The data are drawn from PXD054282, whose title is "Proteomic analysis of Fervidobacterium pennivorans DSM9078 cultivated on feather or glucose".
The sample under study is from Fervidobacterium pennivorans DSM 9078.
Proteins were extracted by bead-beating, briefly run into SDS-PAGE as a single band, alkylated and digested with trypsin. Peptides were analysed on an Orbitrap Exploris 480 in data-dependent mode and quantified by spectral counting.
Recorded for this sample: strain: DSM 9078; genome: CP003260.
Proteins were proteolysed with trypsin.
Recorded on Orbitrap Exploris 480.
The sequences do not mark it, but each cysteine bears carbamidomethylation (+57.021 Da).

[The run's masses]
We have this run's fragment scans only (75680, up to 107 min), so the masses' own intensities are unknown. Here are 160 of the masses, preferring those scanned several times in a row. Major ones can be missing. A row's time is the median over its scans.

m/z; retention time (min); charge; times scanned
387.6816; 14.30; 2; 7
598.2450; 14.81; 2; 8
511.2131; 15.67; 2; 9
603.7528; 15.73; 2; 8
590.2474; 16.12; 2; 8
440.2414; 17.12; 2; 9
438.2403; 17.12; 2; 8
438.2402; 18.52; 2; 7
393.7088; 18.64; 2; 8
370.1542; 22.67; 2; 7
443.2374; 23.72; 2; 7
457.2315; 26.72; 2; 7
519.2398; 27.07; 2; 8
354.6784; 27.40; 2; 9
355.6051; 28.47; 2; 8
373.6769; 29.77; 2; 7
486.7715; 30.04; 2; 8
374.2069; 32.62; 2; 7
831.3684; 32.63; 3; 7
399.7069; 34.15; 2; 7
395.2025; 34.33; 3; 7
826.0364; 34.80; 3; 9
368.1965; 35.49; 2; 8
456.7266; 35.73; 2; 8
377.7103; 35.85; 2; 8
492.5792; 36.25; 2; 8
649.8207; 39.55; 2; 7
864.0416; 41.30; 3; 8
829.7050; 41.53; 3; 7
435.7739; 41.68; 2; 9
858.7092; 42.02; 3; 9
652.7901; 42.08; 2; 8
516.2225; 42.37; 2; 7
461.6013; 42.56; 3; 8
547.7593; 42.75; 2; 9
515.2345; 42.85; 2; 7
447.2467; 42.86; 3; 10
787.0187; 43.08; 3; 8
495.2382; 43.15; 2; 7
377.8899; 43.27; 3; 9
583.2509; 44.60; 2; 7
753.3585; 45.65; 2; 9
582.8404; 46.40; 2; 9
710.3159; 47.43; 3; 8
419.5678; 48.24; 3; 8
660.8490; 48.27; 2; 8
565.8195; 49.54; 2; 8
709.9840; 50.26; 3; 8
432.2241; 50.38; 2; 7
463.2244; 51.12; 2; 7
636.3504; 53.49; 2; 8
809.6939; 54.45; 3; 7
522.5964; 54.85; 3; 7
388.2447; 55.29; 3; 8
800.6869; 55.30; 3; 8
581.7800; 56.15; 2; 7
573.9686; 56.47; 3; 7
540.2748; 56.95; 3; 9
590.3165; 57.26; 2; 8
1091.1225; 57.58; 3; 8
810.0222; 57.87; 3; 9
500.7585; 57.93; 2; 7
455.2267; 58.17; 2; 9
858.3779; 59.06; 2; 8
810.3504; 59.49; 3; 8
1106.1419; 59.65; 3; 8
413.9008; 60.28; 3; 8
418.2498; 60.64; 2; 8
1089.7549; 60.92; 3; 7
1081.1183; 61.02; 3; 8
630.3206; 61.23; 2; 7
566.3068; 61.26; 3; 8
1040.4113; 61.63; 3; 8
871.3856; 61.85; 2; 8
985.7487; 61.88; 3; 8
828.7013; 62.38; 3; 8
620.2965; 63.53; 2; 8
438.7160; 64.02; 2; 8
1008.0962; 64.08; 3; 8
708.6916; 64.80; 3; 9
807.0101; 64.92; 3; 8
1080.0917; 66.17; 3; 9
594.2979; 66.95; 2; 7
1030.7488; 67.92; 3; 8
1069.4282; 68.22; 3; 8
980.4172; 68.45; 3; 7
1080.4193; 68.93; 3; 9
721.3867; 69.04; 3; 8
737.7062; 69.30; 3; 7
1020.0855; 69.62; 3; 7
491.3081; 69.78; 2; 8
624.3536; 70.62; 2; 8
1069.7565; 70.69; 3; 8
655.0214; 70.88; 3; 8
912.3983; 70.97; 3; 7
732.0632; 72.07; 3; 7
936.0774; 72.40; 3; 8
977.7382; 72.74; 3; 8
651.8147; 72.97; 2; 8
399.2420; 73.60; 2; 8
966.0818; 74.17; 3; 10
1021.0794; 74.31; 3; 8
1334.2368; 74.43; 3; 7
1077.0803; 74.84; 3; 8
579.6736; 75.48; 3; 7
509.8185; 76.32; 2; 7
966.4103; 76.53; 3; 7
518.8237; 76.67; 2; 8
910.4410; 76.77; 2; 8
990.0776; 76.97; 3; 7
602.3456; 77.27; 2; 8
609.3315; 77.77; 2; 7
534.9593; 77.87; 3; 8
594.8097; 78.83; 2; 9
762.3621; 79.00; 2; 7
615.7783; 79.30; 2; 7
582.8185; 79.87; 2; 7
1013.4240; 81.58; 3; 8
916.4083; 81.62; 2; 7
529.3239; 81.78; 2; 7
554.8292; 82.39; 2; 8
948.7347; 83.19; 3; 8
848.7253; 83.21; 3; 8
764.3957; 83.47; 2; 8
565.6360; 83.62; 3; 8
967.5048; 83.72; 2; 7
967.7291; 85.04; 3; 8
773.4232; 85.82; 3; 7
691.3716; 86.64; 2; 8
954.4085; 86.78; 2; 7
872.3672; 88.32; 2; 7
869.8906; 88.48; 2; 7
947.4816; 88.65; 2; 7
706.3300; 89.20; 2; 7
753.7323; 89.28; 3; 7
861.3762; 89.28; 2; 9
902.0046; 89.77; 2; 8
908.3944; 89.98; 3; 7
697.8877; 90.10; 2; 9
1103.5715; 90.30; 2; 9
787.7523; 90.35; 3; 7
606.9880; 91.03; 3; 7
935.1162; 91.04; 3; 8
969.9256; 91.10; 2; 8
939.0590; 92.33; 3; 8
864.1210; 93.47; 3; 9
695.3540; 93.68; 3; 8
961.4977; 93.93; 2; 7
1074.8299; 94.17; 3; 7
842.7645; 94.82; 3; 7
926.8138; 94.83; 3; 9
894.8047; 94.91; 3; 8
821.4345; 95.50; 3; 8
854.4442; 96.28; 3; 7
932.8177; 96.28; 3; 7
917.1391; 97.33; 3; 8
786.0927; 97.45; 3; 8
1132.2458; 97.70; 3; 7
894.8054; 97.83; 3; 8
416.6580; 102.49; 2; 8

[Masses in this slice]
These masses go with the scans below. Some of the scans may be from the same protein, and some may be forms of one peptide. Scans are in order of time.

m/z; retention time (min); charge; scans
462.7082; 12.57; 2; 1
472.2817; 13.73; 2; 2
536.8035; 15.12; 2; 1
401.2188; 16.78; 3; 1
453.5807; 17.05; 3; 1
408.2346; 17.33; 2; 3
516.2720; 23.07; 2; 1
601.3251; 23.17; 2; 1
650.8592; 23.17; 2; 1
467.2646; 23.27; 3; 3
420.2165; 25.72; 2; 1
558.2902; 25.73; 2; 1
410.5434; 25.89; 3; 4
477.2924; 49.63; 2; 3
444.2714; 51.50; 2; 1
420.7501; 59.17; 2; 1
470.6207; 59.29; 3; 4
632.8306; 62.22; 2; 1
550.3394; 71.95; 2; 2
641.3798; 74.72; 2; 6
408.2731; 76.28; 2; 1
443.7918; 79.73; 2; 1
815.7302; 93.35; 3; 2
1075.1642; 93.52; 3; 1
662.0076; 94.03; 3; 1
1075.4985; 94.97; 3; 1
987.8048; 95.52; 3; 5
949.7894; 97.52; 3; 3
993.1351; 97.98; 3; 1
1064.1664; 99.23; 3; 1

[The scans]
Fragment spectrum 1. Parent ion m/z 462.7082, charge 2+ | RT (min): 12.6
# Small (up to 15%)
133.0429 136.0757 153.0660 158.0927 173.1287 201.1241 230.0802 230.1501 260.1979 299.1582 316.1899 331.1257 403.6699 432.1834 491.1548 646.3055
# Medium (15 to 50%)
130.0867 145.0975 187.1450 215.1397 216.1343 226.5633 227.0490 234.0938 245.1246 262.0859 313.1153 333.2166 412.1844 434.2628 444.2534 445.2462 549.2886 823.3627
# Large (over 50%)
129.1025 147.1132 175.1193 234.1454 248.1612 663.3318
Top hit: TCNDTVSK (prob. 99%)
From: ABC-type dipeptide transport system, periplasmic component (Ferpe_1837, H9UEE5)
Ions assigned: 129.1025 y1-H2O; 130.0867 y1-NH3; 133.0429 imm. C(cam); 147.1132 y1; 173.1287 int. TV-CO; 201.1241 int. TV; 216.1343 y2-H2O; 234.0938 a2; 234.1454 y2; 262.0859 b2; 313.1153 int. NDT-H2O; 316.1899 y3-NH3; 331.1257 int. NDT; 333.2166 y3; 403.6699 y7-NH3++; 412.1844 y7++; 434.2628 y4; 491.1548 b4; 549.2886 y5; 646.3055 y6-NH3; 663.3318 y6; 823.3627 y7

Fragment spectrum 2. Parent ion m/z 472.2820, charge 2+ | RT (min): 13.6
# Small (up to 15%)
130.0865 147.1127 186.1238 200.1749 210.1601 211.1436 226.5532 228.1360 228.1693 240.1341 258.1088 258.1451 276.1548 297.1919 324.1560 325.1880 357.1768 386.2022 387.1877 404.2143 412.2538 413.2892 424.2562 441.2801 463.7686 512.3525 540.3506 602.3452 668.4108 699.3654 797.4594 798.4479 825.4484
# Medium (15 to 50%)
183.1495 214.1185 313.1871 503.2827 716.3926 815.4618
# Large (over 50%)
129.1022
Top hit: KVNVVQEK (prob. 99%)
From: Uncharacterized protein (Ferpe_1916, H9UEM2)
Ions assigned: 129.1022 y1-H2O; 130.0865 y1-NH3; 147.1127 y1; 186.1238 int. VN-CO; 200.1749 a2; 210.1601 b2-H2O; 211.1436 b2-NH3; 214.1185 int. VN; 228.1360 int. VQ; 228.1693 b2; 258.1088 int. QE; 258.1451 y2-H2O; 276.1548 y2; 313.1871 int. VNV; 325.1880 b3-NH3; 357.1768 int. VQE; 386.2022 y3-H2O; 387.1877 y3-NH3; 404.2143 y3; 412.2538 int. VNVV; 413.2892 a4; 424.2562 b4-NH3; 441.2801 b4; 463.7686 precursor-NH3++; 503.2827 y4; 512.3525 a5; 540.3506 b5; 602.3452 y5; 668.4108 b6; 699.3654 y6-NH3; 716.3926 y6; 797.4594 b7; 815.4618 y7

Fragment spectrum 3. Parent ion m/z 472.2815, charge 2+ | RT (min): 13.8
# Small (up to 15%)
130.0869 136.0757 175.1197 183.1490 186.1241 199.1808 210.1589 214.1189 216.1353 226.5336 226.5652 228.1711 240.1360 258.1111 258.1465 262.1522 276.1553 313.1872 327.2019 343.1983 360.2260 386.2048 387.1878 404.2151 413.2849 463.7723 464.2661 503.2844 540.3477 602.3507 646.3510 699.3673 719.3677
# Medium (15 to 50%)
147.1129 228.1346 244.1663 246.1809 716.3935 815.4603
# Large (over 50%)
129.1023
The same precursor as scan 2 and at about the same time. Shared peaks include that scan's b5, y1, y2, y3, y4, y5, y6 and y7.
Top hit: KVNVVQEK (prob. 99%)
From: Uncharacterized protein (Ferpe_1916, H9UEM2)
Ions assigned: 129.1023 y1-H2O; 130.0869 y1-NH3; 147.1129 y1; 210.1589 b2-H2O; 228.1711 b2; 258.1465 y2-H2O; 276.1553 y2; 313.1872 int. VNV; 327.2019 int. VVQ; 386.2048 y3-H2O; 387.1878 y3-NH3; 404.2151 y3; 463.7723 precursor-NH3++; 503.2844 y4; 540.3477 b5; 602.3507 y5; 699.3673 y6-NH3; 716.3935 y6; 815.4603 y7

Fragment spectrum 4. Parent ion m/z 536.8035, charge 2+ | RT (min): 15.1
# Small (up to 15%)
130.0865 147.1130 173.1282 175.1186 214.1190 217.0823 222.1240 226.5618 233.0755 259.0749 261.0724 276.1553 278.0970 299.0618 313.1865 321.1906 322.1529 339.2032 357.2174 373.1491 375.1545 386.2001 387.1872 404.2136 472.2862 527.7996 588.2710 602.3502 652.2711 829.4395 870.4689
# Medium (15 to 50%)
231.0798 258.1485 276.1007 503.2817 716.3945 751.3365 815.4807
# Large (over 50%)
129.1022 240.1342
Against scan 2, this peptide measures about 129.04 Da heavier. Shared peaks include scan 2's y1, y2, y3, y4, y5 and y6. Shifted by that mass: that scan's b2 to 357.2174 (b3 here).
Top hit: EKVNVVQEK (prob. 99%)
From: Uncharacterized protein (Ferpe_1916, H9UEM2)
Ions assigned: 129.1022 y1-H2O; 130.0865 y1-NH3; 147.1130 y1; 240.1342 b2-H2O; 258.1485 b2; 276.1553 y2; 313.1865 int. VNV; 339.2032 b3-H2O; 357.2174 b3; 386.2001 y3-H2O; 387.1872 y3-NH3; 404.2136 y3; 472.2862 y8++; 503.2817 y4; 527.7996 precursor-H2O++; 602.3502 y5; 716.3945 y6

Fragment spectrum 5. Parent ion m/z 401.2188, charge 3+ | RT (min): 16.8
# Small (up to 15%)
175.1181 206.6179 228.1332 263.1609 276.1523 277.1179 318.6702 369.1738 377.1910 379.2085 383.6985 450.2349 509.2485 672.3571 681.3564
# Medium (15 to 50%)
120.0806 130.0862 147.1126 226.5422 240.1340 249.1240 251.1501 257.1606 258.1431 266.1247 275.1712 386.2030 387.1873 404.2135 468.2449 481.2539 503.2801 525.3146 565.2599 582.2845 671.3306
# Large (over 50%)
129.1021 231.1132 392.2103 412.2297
Relative to scan 4, the neutral mass is about 129.04 Da heavier. Shared peaks include that scan's y1, y2, y3 and y4. Shifted by that mass: that scan's b2 to 387.1873 (b3 here).
Top hit: EEKVNVVQEK (prob. 99%)
From: Uncharacterized protein (Ferpe_1916, H9UEM2)
Ions assigned: 129.1021 y1-H2O; 130.0862 y1-NH3; 147.1126 y1; 258.1431 y2-H2O; 276.1523 y2; 369.1738 b3-H2O; 386.2030 y3-H2O; 387.1873 b3; 404.2135 y3; 468.2449 b4-H2O; 503.2801 y4; 582.2845 b5-H2O; 681.3564 b6-H2O

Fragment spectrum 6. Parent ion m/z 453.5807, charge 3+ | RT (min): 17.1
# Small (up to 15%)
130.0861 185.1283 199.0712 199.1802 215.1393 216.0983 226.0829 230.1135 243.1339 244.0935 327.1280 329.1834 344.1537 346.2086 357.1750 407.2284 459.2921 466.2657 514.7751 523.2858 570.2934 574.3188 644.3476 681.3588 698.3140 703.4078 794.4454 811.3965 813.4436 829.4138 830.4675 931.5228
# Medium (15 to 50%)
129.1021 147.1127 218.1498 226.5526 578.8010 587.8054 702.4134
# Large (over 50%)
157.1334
Top hit: AIENTQKDLQAK (prob. 99%)
From: Uncharacterized protein (Ferpe_1916, H9UEM2)
Ions assigned: 129.1021 y1-H2O; 130.0861 y1-NH3; 147.1127 y1; 157.1334 a2; 185.1283 b2; 215.1393 int. IE-CO; 216.0983 int. NT; 218.1498 y2; 226.0829 int. EN-H2O; 230.1135 int. TQ; 243.1339 int. IE; 244.0935 int. EN; 329.1834 y3-NH3; 344.1537 int. NTQ; 346.2086 y3; 357.1750 int. IEN; 407.2284 y7-NH3++; 459.2921 y4; 466.2657 y8++; 514.7751 y9-NH3++; 523.2858 y9++; 574.3188 y5; 578.8010 y10-H2O++; 587.8054 y10++; 644.3476 y11++; 702.4134 y6; 813.4436 y7-NH3; 830.4675 y7; 931.5228 y8

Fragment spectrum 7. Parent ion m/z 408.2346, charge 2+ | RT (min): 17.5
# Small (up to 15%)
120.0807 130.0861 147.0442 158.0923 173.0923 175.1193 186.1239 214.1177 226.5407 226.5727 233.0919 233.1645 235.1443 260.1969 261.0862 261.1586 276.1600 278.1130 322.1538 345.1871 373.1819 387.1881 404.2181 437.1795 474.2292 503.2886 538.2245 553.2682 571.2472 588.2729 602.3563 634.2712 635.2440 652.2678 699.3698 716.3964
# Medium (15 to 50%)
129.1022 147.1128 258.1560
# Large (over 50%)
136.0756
Against scan 3, this peptide measures about 128.09 Da lighter. Shared peaks include scan 3's y1, y2, y3, y4, y5 and y6.
Top hit: VNVVQEK (prob. 99%)
From: Uncharacterized protein (Ferpe_1916, H9UEM2)
Ions assigned: 129.1022 y1-H2O; 130.0861 y1-NH3; 147.1128 y1; 186.1239 a2; 214.1177 b2; 276.1600 y2; 387.1881 y3-NH3; 404.2181 y3; 503.2886 y4; 602.3563 y5; 699.3698 y6-NH3; 716.3964 y6

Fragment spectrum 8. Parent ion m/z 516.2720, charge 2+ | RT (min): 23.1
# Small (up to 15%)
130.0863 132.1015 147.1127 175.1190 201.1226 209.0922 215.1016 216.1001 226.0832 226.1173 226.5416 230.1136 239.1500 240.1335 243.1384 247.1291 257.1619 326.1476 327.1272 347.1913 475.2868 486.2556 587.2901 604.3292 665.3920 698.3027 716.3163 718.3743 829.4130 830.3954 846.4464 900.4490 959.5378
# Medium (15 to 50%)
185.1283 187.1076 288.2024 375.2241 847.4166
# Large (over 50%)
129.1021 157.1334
Against scan 6, this peptide measures about 327.19 Da lighter. Recurring here: scan 6's b2. Shifted by that mass: that scan's y4 to 132.1015 (y1 here), y5 to 247.1291 (y2 here), y6 to 375.2241 (y3 here), y8 to 604.3292 (y5 here).
Top hit: AIENTQKDL (prob. 99%)
From: Uncharacterized protein (Ferpe_1916, H9UEM2)
Ions assigned: 132.1015 y1; 157.1334 a2; 185.1283 b2; 216.1001 int. NT; 230.1136 int. TQ; 243.1384 y4-H2O++; 247.1291 y2; 257.1619 int. QK; 375.2241 y3; 486.2556 y4-NH3; 604.3292 y5; 718.3743 y6; 829.4130 y7-H2O; 830.3954 y7-NH3; 847.4166 y7; 900.4490 b8

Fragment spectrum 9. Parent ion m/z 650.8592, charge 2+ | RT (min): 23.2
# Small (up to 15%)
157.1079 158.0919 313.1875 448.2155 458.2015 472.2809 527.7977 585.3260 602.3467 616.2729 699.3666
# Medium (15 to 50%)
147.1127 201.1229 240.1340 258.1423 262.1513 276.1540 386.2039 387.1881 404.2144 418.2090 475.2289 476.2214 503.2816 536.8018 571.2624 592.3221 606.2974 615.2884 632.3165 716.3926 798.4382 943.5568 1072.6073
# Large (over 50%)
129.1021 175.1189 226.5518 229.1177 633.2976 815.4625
Against scan 5, this peptide measures about 99.07 Da heavier. Recurring here: scan 5's y1, y2, y3 and y4.
Top hit: VEEKVNVVQEK (prob. 99%)
From: Uncharacterized protein (Ferpe_1916, H9UEM2)
Ions assigned: 129.1021 y1-H2O; 147.1127 y1; 201.1229 a2; 229.1177 b2; 258.1423 y2-H2O; 276.1540 y2; 313.1875 int. VNV; 386.2039 y3-H2O; 387.1881 y3-NH3; 404.2144 y3; 472.2809 y8++; 503.2816 y4; 527.7977 y9-H2O++; 536.8018 y9++; 585.3260 b5; 592.3221 y10-H2O++; 602.3467 y5; 699.3666 b6; 716.3926 y6; 798.4382 b7; 815.4625 y7; 943.5568 y8; 1072.6073 y9

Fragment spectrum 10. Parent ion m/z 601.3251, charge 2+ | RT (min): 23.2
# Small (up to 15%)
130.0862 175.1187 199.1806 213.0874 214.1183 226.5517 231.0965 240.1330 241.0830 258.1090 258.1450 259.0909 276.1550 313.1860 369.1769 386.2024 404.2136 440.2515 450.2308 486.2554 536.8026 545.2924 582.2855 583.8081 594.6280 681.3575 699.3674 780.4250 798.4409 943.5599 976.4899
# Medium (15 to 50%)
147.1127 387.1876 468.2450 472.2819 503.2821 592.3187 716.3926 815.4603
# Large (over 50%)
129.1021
The same neutral mass as scan 5, at another charge, but 6 min later. Shared peaks include that scan's b3, y1, y2, y3 and y4.
Top hit: EEKVNVVQEK (prob. 99%)
From: Uncharacterized protein (Ferpe_1916, H9UEM2)
Ions assigned: 129.1021 y1-H2O; 130.0862 y1-NH3; 147.1127 y1; 214.1183 int. VN; 231.0965 a2; 241.0830 b2-H2O; 258.1090 int. QE; 258.1450 y2-H2O; 259.0909 b2; 276.1550 y2; 313.1860 int. VNV; 369.1769 b3-H2O; 386.2024 y3-H2O; 387.1876 b3; 404.2136 y3; 468.2450 b4-H2O; 472.2819 y8++; 486.2554 b4; 503.2821 y4; 536.8026 y9++; 582.2855 b5-H2O; 592.3187 precursor-H2O++; 681.3575 b6-H2O; 699.3674 b6; 716.3926 y6; 780.4250 b7-H2O; 798.4409 b7; 815.4603 y7; 943.5599 y8

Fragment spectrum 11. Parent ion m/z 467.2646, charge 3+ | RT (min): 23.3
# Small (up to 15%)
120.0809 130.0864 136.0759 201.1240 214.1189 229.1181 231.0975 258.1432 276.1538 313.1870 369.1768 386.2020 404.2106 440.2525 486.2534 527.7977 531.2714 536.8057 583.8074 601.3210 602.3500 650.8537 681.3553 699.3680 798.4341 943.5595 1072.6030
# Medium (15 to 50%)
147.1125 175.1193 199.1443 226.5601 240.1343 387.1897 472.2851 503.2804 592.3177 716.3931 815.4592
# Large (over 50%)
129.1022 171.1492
Against scan 9, the neutral mass is about 99.07 Da heavier. Shared peaks include that scan's y4, y5, y6, y7, y8, y8++, y9 and y9++. Moved by the same mass: scan 9's b6 to 798.4341 (b7 here).
Top hit: VVEEKVNVVQEK (prob. 99%)
From: Uncharacterized protein (Ferpe_1916, H9UEM2)
Ions assigned: 129.1022 y1-H2O; 130.0864 y1-NH3; 147.1125 y1; 171.1492 a2; 199.1443 b2; 201.1240 int. VE-CO; 214.1189 int. VN; 229.1181 int. VE; 258.1432 y2-H2O; 276.1538 y2; 313.1870 int. VNV; 386.2020 y3-H2O; 387.1897 y3-NH3; 404.2106 y3; 440.2525 b8-H2O++; 472.2851 y8++; 486.2534 y4-NH3; 503.2804 y4; 527.7977 y9-H2O++; 536.8057 y9++; 592.3177 y10-H2O++; 601.3210 y10++; 602.3500 y5; 650.8537 y11++; 699.3680 y6-NH3; 716.3931 y6; 798.4341 b7; 815.4592 y7; 943.5595 y8; 1072.6030 y9

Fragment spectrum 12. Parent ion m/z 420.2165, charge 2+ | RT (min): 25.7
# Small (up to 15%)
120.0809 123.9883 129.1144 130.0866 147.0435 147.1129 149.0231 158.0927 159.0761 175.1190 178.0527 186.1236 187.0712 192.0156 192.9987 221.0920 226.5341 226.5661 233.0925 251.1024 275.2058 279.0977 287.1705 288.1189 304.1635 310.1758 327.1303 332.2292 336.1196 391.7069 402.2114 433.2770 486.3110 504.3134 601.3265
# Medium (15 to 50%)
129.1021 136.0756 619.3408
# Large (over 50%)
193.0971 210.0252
Top hit: GYDATGKK (prob. 99%)
From: ABC-type dipeptide transport system, periplasmic component (Ferpe_1837, H9UEE5)
Ions assigned: 129.1021 y1-H2O; 130.0866 y1-NH3; 136.0756 imm. Y; 147.1129 y1; 159.0761 int. TG; 186.1236 int. GK; 187.0712 int. DA; 193.0971 a2; 221.0920 b2; 251.1024 int. YD-CO; 275.2058 y2; 279.0977 int. YD; 287.1705 int. TGK; 288.1189 int. DAT; 310.1758 y6++; 332.2292 y3; 336.1196 b3; 391.7069 y7++; 433.2770 y4; 504.3134 y5; 601.3265 y6-H2O; 619.3408 y6

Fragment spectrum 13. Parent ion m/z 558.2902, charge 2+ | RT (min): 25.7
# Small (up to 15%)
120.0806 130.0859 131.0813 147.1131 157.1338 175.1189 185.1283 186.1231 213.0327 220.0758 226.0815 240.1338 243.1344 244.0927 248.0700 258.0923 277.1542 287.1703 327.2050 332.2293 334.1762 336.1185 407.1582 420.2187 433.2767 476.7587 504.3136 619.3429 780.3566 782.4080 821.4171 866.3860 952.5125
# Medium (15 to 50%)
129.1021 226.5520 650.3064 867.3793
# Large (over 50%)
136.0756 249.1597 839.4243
Against scan 12, the neutral mass is about 276.15 Da heavier. The peaks in common include that scan's y1, y3, y4, y5 and y6.
Top hit: YLGYDATGKK (prob. 99%)
From: ABC-type dipeptide transport system, periplasmic component (Ferpe_1837, H9UEE5)
Ions assigned: 129.1021 y1-H2O; 130.0859 y1-NH3; 136.0756 imm. Y; 147.1131 y1; 186.1231 int. GK; 249.1597 a2; 277.1542 b2; 287.1703 int. TGK; 332.2293 y3; 334.1762 b3; 336.1185 int. GYD; 407.1582 int. GYDA; 420.2187 y8++; 433.2767 y4; 476.7587 y9++; 504.3136 y5; 619.3429 y6; 782.4080 y7; 821.4171 y8-H2O; 839.4243 y8; 952.5125 y9

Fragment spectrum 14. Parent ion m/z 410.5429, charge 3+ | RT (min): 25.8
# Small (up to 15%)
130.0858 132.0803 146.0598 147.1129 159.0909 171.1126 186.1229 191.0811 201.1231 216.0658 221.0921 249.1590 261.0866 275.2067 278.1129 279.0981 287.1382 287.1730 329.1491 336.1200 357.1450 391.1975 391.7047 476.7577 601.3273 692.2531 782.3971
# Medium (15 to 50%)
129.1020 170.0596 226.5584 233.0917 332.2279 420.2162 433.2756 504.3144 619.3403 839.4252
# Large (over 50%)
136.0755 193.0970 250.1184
Against scan 13, this peptide measures about 114.04 Da heavier. Recurring here: scan 13's y3, y4, y5, y6, y7, y8, y8++ and y9++. Moved by the same mass: that scan's b2 to 391.1975 (b3 here).
Top hit: NYLGYDATGKK (prob. 99%)
From: ABC-type dipeptide transport system, periplasmic component (Ferpe_1837, H9UEE5)
Ions assigned: 129.1020 y1-H2O; 130.0858 y1-NH3; 136.0755 imm. Y; 147.1129 y1; 171.1126 int. LG; 186.1229 int. GK; 193.0970 int. GY-CO; 221.0921 int. GY; 250.1184 a2; 261.0866 b2-NH3; 275.2067 y2; 278.1129 b2; 279.0981 int. YD; 287.1730 int. TGK; 332.2279 y3; 336.1200 int. GYD; 391.1975 b3; 391.7047 y7++; 420.2162 y8++; 433.2756 y4; 476.7577 y9++; 504.3144 y5; 601.3273 y6-H2O; 619.3403 y6; 782.3971 y7; 839.4252 y8

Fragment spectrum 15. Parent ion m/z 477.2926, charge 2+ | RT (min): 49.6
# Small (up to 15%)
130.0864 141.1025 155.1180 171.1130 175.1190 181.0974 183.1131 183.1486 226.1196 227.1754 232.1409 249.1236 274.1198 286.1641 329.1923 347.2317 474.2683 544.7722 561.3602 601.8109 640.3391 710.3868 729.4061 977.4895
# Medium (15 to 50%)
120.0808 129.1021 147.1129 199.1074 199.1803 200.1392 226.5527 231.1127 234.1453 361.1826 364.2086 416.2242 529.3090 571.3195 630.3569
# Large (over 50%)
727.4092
Top hit: ILPTLSGPR (prob. 50%); alternatively IIPTLSGPR (prob. 50%)
Leucine and isoleucine cannot be told apart here.
From: ABC-type dipeptide transport system, periplasmic component (Ferpe_1837, H9UEE5)
Ions assigned under the best match: 171.1130 int. PT-CO; 175.1190 y1; 181.0974 int. PT-H2O; 199.1074 int. PT; 199.1803 a2; 227.1754 b2; 329.1923 y3; 364.2086 y7++; 416.2242 y4; 529.3090 y5; 630.3569 y6; 710.3868 y7-NH3; 727.4092 y7

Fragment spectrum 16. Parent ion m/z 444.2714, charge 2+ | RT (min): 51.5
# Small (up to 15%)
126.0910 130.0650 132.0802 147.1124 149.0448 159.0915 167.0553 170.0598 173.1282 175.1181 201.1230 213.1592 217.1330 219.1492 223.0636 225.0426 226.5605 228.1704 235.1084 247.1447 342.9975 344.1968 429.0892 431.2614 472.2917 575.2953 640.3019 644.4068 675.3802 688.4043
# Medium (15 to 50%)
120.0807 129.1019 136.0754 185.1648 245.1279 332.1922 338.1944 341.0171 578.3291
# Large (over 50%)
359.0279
Top hit: VLPFVKGQ (prob. 95%)
From: Uncharacterized protein (Ferpe_1916, H9UEM2)
Ions assigned: 120.0807 imm. F; 185.1648 a2; 213.1592 b2; 332.1922 y3; 338.1944 y6++; 344.1968 int. PFV; 431.2614 y4; 472.2917 int. PFVK; 578.3291 y5; 675.3802 y6

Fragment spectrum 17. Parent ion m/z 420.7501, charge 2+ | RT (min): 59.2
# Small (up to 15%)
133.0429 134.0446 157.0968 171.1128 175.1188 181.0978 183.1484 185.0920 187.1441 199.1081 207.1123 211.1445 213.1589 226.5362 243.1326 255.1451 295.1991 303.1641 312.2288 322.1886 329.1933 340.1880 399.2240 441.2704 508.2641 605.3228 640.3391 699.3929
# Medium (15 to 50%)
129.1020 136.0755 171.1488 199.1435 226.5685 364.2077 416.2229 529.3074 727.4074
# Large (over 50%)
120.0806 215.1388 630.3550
Top hit: LPTLSGPR (prob. 50%); alternatively IPTLSGPR (prob. 50%)
Leucine and isoleucine cannot be told apart here.
From: ABC-type dipeptide transport system, periplasmic component (Ferpe_1837, H9UEE5)
Ions assigned under the best match: 175.1188 y1; 183.1484 a2; 211.1445 b2; 255.1451 y2-NH3; 329.1933 y3; 364.2077 y7++; 399.2240 int. PTLS; 416.2229 y4; 529.3074 y5; 630.3550 y6; 727.4074 y7

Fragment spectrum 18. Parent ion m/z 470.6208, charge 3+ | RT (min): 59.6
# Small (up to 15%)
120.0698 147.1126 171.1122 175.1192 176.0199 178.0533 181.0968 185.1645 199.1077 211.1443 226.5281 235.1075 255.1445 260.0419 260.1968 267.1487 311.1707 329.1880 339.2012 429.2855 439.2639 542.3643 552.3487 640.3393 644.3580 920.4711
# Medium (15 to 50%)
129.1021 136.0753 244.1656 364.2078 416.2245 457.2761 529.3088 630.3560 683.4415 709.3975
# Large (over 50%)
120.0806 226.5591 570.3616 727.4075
Top hit: KGGTLILPTLSGPR (prob. 50%); alternatively KGGTLIIPTLSGPR (prob. 50%)
Leucine and isoleucine cannot be told apart here.
From: ABC-type dipeptide transport system, periplasmic component (Ferpe_1837, H9UEE5)
Ions assigned under the best match: 171.1122 int. PT-CO; 175.1192 y1; 181.0968 int. PT-H2O; 199.1077 int. PT; 211.1443 int. LP; 255.1445 y2-NH3; 364.2078 y7++; 416.2245 y4; 439.2639 b5-H2O; 457.2761 b5; 529.3088 y5; 542.3643 a6; 552.3487 b6-H2O; 570.3616 b6; 630.3560 y6; 683.4415 b7; 709.3975 y7-H2O; 727.4075 y7

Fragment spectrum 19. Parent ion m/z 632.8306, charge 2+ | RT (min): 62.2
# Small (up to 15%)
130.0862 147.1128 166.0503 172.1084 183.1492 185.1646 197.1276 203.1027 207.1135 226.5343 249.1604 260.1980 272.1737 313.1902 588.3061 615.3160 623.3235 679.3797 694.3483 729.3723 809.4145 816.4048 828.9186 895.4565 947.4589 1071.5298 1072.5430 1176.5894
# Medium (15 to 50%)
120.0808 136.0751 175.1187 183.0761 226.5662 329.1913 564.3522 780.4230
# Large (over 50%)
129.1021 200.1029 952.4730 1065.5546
Top hit: AQIGDTDYLLR (prob. 99%)
From: Uncharacterized protein (Ferpe_1916, H9UEM2)
Ions assigned: 136.0751 imm. Y; 172.1084 a2; 175.1187 y1; 183.0761 b2-NH3; 200.1029 b2; 313.1902 b3; 564.3522 y4; 588.3061 y10-H2O++; 679.3797 y5; 780.4230 y6; 895.4565 y7; 952.4730 y8; 1065.5546 y9; 1072.5430 b10-H2O; 1176.5894 y10-NH3

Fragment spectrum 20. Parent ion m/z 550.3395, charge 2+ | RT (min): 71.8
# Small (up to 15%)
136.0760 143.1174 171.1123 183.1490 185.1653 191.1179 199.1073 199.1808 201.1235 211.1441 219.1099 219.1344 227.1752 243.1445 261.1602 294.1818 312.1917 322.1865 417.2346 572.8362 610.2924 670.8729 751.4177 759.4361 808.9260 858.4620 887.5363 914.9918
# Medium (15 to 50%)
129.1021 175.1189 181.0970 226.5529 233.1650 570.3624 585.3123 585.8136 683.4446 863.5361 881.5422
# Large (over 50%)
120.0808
Top hit: KGGTLILPTLS (prob. 40%); alternatively KGGTLIIPTLS (prob. 40%)
Leucine and isoleucine cannot be told apart here.
From: ABC-type dipeptide transport system, periplasmic component (Ferpe_1837, H9UEE5), if the peptide is right
Ions assigned under the best match: 201.1235 y2-H2O; 219.1344 y2; 243.1445 b3; 294.1818 int. LPT-H2O; 312.1917 int. LPT; 417.2346 y4; 570.3624 b6; 683.4446 b7; 863.5361 b9-H2O; 881.5422 b9

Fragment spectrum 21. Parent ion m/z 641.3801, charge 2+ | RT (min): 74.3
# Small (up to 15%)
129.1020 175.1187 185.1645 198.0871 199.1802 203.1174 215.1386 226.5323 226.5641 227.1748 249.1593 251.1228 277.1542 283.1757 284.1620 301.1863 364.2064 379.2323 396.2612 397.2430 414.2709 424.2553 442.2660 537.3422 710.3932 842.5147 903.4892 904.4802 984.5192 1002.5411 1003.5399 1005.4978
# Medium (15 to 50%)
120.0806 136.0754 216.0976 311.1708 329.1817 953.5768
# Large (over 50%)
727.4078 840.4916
Top hit: GGTLILPTLSGPR (prob. 50%); alternatively GGTLIIPTLSGPR (prob. 50%)
Leucine and isoleucine cannot be told apart here.
From: ABC-type dipeptide transport system, periplasmic component (Ferpe_1837, H9UEE5)
Ions assigned under the best match: 175.1187 y1; 198.0871 b3-H2O; 199.1802 int. LI-CO; 215.1386 int. TL; 216.0976 b3; 227.1748 int. LI; 301.1863 a4; 311.1708 b4-H2O; 329.1817 b4; 364.2064 y7++; 414.2709 a5; 424.2553 b5-H2O; 442.2660 b5; 537.3422 b6-H2O; 727.4078 y7; 840.4916 y8

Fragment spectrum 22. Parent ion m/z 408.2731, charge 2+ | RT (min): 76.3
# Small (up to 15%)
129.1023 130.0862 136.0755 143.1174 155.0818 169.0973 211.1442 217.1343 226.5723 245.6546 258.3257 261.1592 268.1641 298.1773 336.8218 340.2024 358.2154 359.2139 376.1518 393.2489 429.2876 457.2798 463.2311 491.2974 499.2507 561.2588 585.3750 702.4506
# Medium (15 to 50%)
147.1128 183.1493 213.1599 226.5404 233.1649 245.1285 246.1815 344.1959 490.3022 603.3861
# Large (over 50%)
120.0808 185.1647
Top hit: LVLPFVK (prob. 99%)
From: Uncharacterized protein (Ferpe_1916, H9UEM2)
Ions assigned: 120.0808 imm. F; 129.1023 y1-H2O; 130.0862 y1-NH3; 147.1128 y1; 183.1493 int. LP-CO; 185.1647 a2; 211.1442 int. LP; 213.1599 b2; 217.1343 int. PF-CO; 245.1285 int. PF; 245.6546 y4++; 246.1815 y2; 344.1959 int. PFV; 358.2154 int. LPF; 393.2489 y3; 457.2798 int. VLPF; 490.3022 y4; 603.3861 y5; 702.4506 y6

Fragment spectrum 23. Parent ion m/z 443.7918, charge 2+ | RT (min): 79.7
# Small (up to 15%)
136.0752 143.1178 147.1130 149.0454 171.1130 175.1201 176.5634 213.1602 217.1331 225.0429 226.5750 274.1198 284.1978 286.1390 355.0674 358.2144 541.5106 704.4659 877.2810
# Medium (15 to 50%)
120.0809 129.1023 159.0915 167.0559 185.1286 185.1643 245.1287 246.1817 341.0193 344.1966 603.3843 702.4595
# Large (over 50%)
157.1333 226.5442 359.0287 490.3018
Relative to scan 22, the neutral mass is about 71.04 Da heavier. Recurring here: that scan's y1, y2, y4, y5 and y6. Moved by the same mass: scan 22's b2 to 284.1978 (b3 here).
Top hit: ALVLPFVK (prob. 99%)
From: Uncharacterized protein (Ferpe_1916, H9UEM2)
Ions assigned: 120.0809 imm. F; 129.1023 y1-H2O; 147.1130 y1; 157.1333 a2; 185.1286 b2; 185.1643 int. LV-CO; 213.1602 int. LV; 217.1331 int. PF-CO; 245.1287 int. PF; 246.1817 y2; 284.1978 b3; 344.1966 int. PFV; 358.2144 int. LPF; 490.3018 y4; 603.3843 y5; 702.4595 y6

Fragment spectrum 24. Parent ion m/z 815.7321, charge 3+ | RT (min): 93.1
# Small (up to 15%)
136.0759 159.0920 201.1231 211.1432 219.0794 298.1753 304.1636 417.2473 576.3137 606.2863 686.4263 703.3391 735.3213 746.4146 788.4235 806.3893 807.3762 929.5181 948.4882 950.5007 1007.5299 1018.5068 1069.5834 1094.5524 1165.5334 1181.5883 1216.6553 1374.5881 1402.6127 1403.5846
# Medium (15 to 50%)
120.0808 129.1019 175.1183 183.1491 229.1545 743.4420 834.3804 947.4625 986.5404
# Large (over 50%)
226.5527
Top hit: KETSSSDVIAMFMSWGGTLIER (prob. 90%)
From: a variant or close relative of ABC-type dipeptide transport system, periplasmic component (Ferpe_1837, H9UEE5)
Ions assigned: 120.0808 imm. F; 159.0920 imm. W; 175.1183 y1; 304.1636 y2; 417.2473 y3; 735.3213 b7; 806.3893 y14++; 834.3804 b8; 947.4625 b9; 1018.5068 b10

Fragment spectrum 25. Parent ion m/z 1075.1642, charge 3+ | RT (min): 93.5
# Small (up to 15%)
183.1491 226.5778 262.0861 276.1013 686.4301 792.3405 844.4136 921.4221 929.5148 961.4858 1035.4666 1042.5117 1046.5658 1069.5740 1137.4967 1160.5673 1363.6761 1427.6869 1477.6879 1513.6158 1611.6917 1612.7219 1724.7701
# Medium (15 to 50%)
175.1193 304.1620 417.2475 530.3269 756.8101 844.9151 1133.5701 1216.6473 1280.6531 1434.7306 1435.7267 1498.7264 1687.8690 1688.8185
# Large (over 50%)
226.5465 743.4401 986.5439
Top hit: TCNDTVSKETSSSDVIAMFMSWGGTLIER with an M+1 precursor (prob. 90%)
From: a variant or close relative of ABC-type dipeptide transport system, periplasmic component (Ferpe_1837, H9UEE5)
Ions assigned: 175.1193 y1; 262.0861 b2; 304.1620 y2; 417.2475 y3; 530.3269 y4; 756.8101 b14++; 1137.4967 b21-H2O++; 1427.6869 y12; 1498.7264 y13; 1611.6917 b15; 1724.7701 b16

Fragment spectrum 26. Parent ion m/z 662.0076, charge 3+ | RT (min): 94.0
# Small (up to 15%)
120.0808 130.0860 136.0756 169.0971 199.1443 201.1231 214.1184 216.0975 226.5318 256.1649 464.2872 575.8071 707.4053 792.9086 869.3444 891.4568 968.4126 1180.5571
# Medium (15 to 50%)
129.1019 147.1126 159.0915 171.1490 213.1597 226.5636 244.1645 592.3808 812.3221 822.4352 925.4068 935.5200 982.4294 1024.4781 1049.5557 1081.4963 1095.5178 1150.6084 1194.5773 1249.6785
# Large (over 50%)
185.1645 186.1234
Top hit: NVWAVEGSLHFWNLSPK (prob. 90%)
From: a variant or close relative of ABC-type dipeptide transport system, periplasmic component (Ferpe_1837, H9UEE5)
Ions assigned: 120.0808 imm. F; 129.1019 y1-H2O; 130.0860 y1-NH3; 147.1126 y1; 159.0915 imm. W; 186.1234 a2; 214.1184 b2; 244.1645 y2; 792.9086 y14++; 891.4568 y7

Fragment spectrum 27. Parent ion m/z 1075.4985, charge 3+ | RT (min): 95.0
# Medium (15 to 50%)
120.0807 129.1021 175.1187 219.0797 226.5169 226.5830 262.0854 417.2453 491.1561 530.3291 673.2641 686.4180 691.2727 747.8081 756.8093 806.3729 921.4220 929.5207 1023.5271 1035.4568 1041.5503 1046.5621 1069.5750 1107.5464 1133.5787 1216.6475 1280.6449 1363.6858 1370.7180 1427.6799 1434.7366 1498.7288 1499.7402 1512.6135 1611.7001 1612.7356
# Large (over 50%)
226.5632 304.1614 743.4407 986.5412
Top hit: TCNDTVSKETSSSDVIAMFMSWGGTLIER with an M+2 precursor (prob. 90%)
From: a variant or close relative of ABC-type dipeptide transport system, periplasmic component (Ferpe_1837, H9UEE5)
Ions assigned: 120.0807 imm. F; 175.1187 y1; 262.0854 b2; 304.1614 y2; 417.2453 y3; 491.1561 b4; 530.3291 y4; 673.2641 b6-H2O; 691.2727 b6; 747.8081 b14-H2O++; 756.8093 b14++; 1427.6799 y12; 1498.7288 y13; 1499.7402 y13 M+1; 1512.6135 b14

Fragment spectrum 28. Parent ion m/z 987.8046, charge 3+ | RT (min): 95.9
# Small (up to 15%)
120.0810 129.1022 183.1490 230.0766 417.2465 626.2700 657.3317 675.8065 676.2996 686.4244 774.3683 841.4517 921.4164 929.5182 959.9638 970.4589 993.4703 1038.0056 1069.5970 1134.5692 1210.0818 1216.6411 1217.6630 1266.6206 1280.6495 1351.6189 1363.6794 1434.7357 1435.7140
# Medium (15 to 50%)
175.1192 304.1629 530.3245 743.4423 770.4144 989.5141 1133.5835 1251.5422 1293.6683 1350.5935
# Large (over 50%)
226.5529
Compared with scan 24, this peptide measures about 516.22 Da heavier. The peaks in common include scan 24's y1, y2 and y3. Moved by the same mass: scan 24's b7 to 1251.5422 (b12 here), b8 to 1350.5935 (b13 here).
Top hit: NDTVSKETSSSDVIAMFMSWGGTLIER (prob. 90%)
From: a variant or close relative of ABC-type dipeptide transport system, periplasmic component (Ferpe_1837, H9UEE5)
Ions assigned: 120.0810 imm. F; 175.1192 y1; 230.0766 b2; 304.1629 y2; 417.2465 y3; 530.3245 y4; 626.2700 b12++; 675.8065 b13++; 774.3683 b7; 1251.5422 b12; 1266.6206 y23++; 1350.5935 b13

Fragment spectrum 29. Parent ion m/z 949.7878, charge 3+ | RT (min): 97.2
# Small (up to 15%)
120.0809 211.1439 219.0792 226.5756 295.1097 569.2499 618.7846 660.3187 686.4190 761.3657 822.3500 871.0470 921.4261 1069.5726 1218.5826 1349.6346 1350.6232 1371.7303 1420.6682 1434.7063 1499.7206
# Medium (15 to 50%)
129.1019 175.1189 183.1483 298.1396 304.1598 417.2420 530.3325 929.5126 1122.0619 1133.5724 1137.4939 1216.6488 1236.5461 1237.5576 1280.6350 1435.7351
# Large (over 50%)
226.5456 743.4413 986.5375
Compared with scan 28, this peptide measures about 114.05 Da lighter. Shared peaks include that scan's y1, y2, y3 and y4. Moved by the same mass, divided by the ion's charge: that scan's b7 to 660.3187 (b6 here), b12 to 1137.4939 (b11 here), b12++ to 569.2499 (b11++ here), b13 to 1236.5461 (b12 here), b13++ to 618.7846 (b12++ here).
Top hit: DTVSKETSSSDVIAMFMSWGGTLIER (prob. 90%)
From: a variant or close relative of ABC-type dipeptide transport system, periplasmic component (Ferpe_1837, H9UEE5)
Ions assigned: 120.0809 imm. F; 175.1189 y1; 298.1396 b3-H2O; 304.1598 y2; 417.2420 y3; 530.3325 y4; 569.2499 b11++; 618.7846 b12++; 660.3187 b6; 761.3657 b7; 1137.4939 b11; 1236.5461 b12; 1237.5576 b12 M+1; 1349.6346 b13; 1420.6682 b14

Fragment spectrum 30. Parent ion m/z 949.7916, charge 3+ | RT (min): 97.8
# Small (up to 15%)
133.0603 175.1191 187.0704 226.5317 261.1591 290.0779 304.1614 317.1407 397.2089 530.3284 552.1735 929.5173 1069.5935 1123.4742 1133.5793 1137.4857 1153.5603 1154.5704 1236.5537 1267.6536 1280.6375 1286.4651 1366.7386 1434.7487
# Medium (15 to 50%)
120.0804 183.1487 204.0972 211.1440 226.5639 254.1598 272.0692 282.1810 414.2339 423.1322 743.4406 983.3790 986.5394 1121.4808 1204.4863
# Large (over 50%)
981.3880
Same precursor as scan 29. Recurring here: that scan's b11, b12, y1, y2 and y4.
Top hit: DTVSKETSSSDVIAMFMSWGGTLIER (prob. 60%)
From: a variant or close relative of ABC-type dipeptide transport system, periplasmic component (Ferpe_1837, H9UEE5), if the peptide is right
Ions assigned: 120.0804 imm. F; 175.1191 y1; 304.1614 y2; 530.3284 y4; 1137.4857 b11; 1236.5537 b12

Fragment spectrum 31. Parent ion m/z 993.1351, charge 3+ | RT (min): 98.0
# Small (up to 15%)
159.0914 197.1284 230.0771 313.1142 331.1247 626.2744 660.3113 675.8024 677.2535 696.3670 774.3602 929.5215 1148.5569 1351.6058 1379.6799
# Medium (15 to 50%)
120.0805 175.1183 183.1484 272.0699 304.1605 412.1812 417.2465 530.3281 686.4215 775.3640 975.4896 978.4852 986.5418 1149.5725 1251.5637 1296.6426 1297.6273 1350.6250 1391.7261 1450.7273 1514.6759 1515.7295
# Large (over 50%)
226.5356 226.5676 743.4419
Compared with scan 28, the neutral mass is about 15.99 Da heavier. Recurring here: scan 28's b2, b7, b12++, b13++, y1, y2, y3 and y4.
Top hit: NDTVSKETSSSDVIAM[Oxidation]FMSWGGTLIER (prob. 90%)
From: a variant or close relative of ABC-type dipeptide transport system, periplasmic component (Ferpe_1837, H9UEE5)
Ions assigned: 120.0805 imm. F; 159.0914 imm. W; 175.1183 y1; 230.0771 b2; 304.1605 y2; 313.1142 b3-H2O; 331.1247 b3; 412.1812 b4-H2O; 417.2465 y3; 530.3281 y4; 626.2744 b12++; 675.8024 b13++; 774.3602 b7; 1149.5725 y10; 1296.6426 y11; 1350.6250 b13; 1379.6799 y12-CH4SO

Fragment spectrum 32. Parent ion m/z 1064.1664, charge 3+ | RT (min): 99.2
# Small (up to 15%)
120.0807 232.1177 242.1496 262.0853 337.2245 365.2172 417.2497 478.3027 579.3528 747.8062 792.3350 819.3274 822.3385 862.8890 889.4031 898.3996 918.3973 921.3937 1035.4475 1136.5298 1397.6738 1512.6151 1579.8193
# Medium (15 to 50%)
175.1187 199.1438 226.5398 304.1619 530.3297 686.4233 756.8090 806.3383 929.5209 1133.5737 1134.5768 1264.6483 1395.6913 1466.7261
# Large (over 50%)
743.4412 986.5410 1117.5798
Top hit: TCNDTVSKETSSSDVIAMFMGWGGVLIER (prob. 99%)
From: ABC-type dipeptide transport system, periplasmic component (Ferpe_1837, H9UEE5)
Ions assigned: 120.0807 imm. F; 175.1187 y1; 262.0853 b2; 304.1619 y2; 417.2497 y3; 530.3297 y4; 686.4233 y6; 743.4412 y7; 747.8062 b14-H2O++; 756.8090 b14++; 806.3383 b15++; 862.8890 b16++; 889.4031 b17-H2O++; 898.3996 b17++; 929.5209 y8; 986.5410 y9; 1035.4475 b9; 1117.5798 y10; 1264.6483 y11; 1395.6913 y12; 1466.7261 y13; 1512.6151 b14; 1579.8193 y14

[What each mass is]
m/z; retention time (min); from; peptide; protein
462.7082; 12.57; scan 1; TCNDTVSK; ABC-type dipeptide transport system, periplasmic component (H9UEE5)
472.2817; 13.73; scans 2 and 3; KVNVVQEK; Uncharacterized protein (H9UEM2)
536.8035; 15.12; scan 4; EKVNVVQEK; Uncharacterized protein (H9UEM2)
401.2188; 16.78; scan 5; EEKVNVVQEK; Uncharacterized protein (H9UEM2)
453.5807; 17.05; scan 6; AIENTQKDLQAK; Uncharacterized protein (H9UEM2)
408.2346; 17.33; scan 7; VNVVQEK; Uncharacterized protein (H9UEM2)
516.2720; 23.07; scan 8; AIENTQKDL; Uncharacterized protein (H9UEM2)
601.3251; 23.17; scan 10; EEKVNVVQEK; Uncharacterized protein (H9UEM2)
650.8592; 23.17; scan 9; VEEKVNVVQEK; Uncharacterized protein (H9UEM2)
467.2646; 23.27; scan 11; VVEEKVNVVQEK; Uncharacterized protein (H9UEM2)
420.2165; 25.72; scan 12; GYDATGKK; ABC-type dipeptide transport system, periplasmic component (H9UEE5)
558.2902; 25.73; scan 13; YLGYDATGKK; ABC-type dipeptide transport system, periplasmic component (H9UEE5)
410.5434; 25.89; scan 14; NYLGYDATGKK; ABC-type dipeptide transport system, periplasmic component (H9UEE5)
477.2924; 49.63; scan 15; ILPTLSGPR (I or L uncertain); ABC-type dipeptide transport system, periplasmic component (H9UEE5)
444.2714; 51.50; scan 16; VLPFVKGQ; Uncharacterized protein (H9UEM2)
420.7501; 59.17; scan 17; LPTLSGPR (I or L uncertain); ABC-type dipeptide transport system, periplasmic component (H9UEE5)
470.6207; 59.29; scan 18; KGGTLILPTLSGPR (I or L uncertain); ABC-type dipeptide transport system, periplasmic component (H9UEE5)
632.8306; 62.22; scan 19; AQIGDTDYLLR; Uncharacterized protein (H9UEM2)
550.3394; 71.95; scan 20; KGGTLILPTLS (only a guess); ABC-type dipeptide transport system, periplasmic component (H9UEE5), if the peptide is right
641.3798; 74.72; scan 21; GGTLILPTLSGPR (I or L uncertain); ABC-type dipeptide transport system, periplasmic component (H9UEE5)
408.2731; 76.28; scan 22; LVLPFVK; Uncharacterized protein (H9UEM2)
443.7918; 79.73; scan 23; ALVLPFVK; Uncharacterized protein (H9UEM2)
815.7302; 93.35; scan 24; KETSSSDVIAMFMSWGGTLIER; a variant or close relative of ABC-type dipeptide transport system, periplasmic component (H9UEE5)
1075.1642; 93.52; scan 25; TCNDTVSKETSSSDVIAMFMSWGGTLIER with an M+1 precursor; a variant or close relative of ABC-type dipeptide transport system, periplasmic component (H9UEE5)
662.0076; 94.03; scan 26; NVWAVEGSLHFWNLSPK; a variant or close relative of ABC-type dipeptide transport system, periplasmic component (H9UEE5)
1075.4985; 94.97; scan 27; TCNDTVSKETSSSDVIAMFMSWGGTLIER with an M+2 precursor; a variant or close relative of ABC-type dipeptide transport system, periplasmic component (H9UEE5)
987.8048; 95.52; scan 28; NDTVSKETSSSDVIAMFMSWGGTLIER; a variant or close relative of ABC-type dipeptide transport system, periplasmic component (H9UEE5)
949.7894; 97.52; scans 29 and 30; DTVSKETSSSDVIAMFMSWGGTLIER; a variant or close relative of ABC-type dipeptide transport system, periplasmic component (H9UEE5)
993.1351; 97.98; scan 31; NDTVSKETSSSDVIAM[Oxidation]FMSWGGTLIER; a variant or close relative of ABC-type dipeptide transport system, periplasmic component (H9UEE5)
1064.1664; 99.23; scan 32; TCNDTVSKETSSSDVIAMFMGWGGVLIER; ABC-type dipeptide transport system, periplasmic component (H9UEE5)

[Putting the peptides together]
- Scans 1, 12, 13, 14, 15, 17, 18, 21, 24, 25, 26, 27, 28, 29, 31 and 32: 14 peptides of ABC-type dipeptide transport system, periplasmic component (Ferpe_1837, H9UEE5) or of its close relatives. Scans 20 and 30 may belong here too.
- Scans 2, 3, 4, 5, 6, 7, 8, 9, 10, 11, 16, 19, 22 and 23: 12 peptides of Uncharacterized protein (Ferpe_1916, H9UEM2). These scans cover residues 232-242, 244-255, 264-275 and 293-302 of its 302 residues.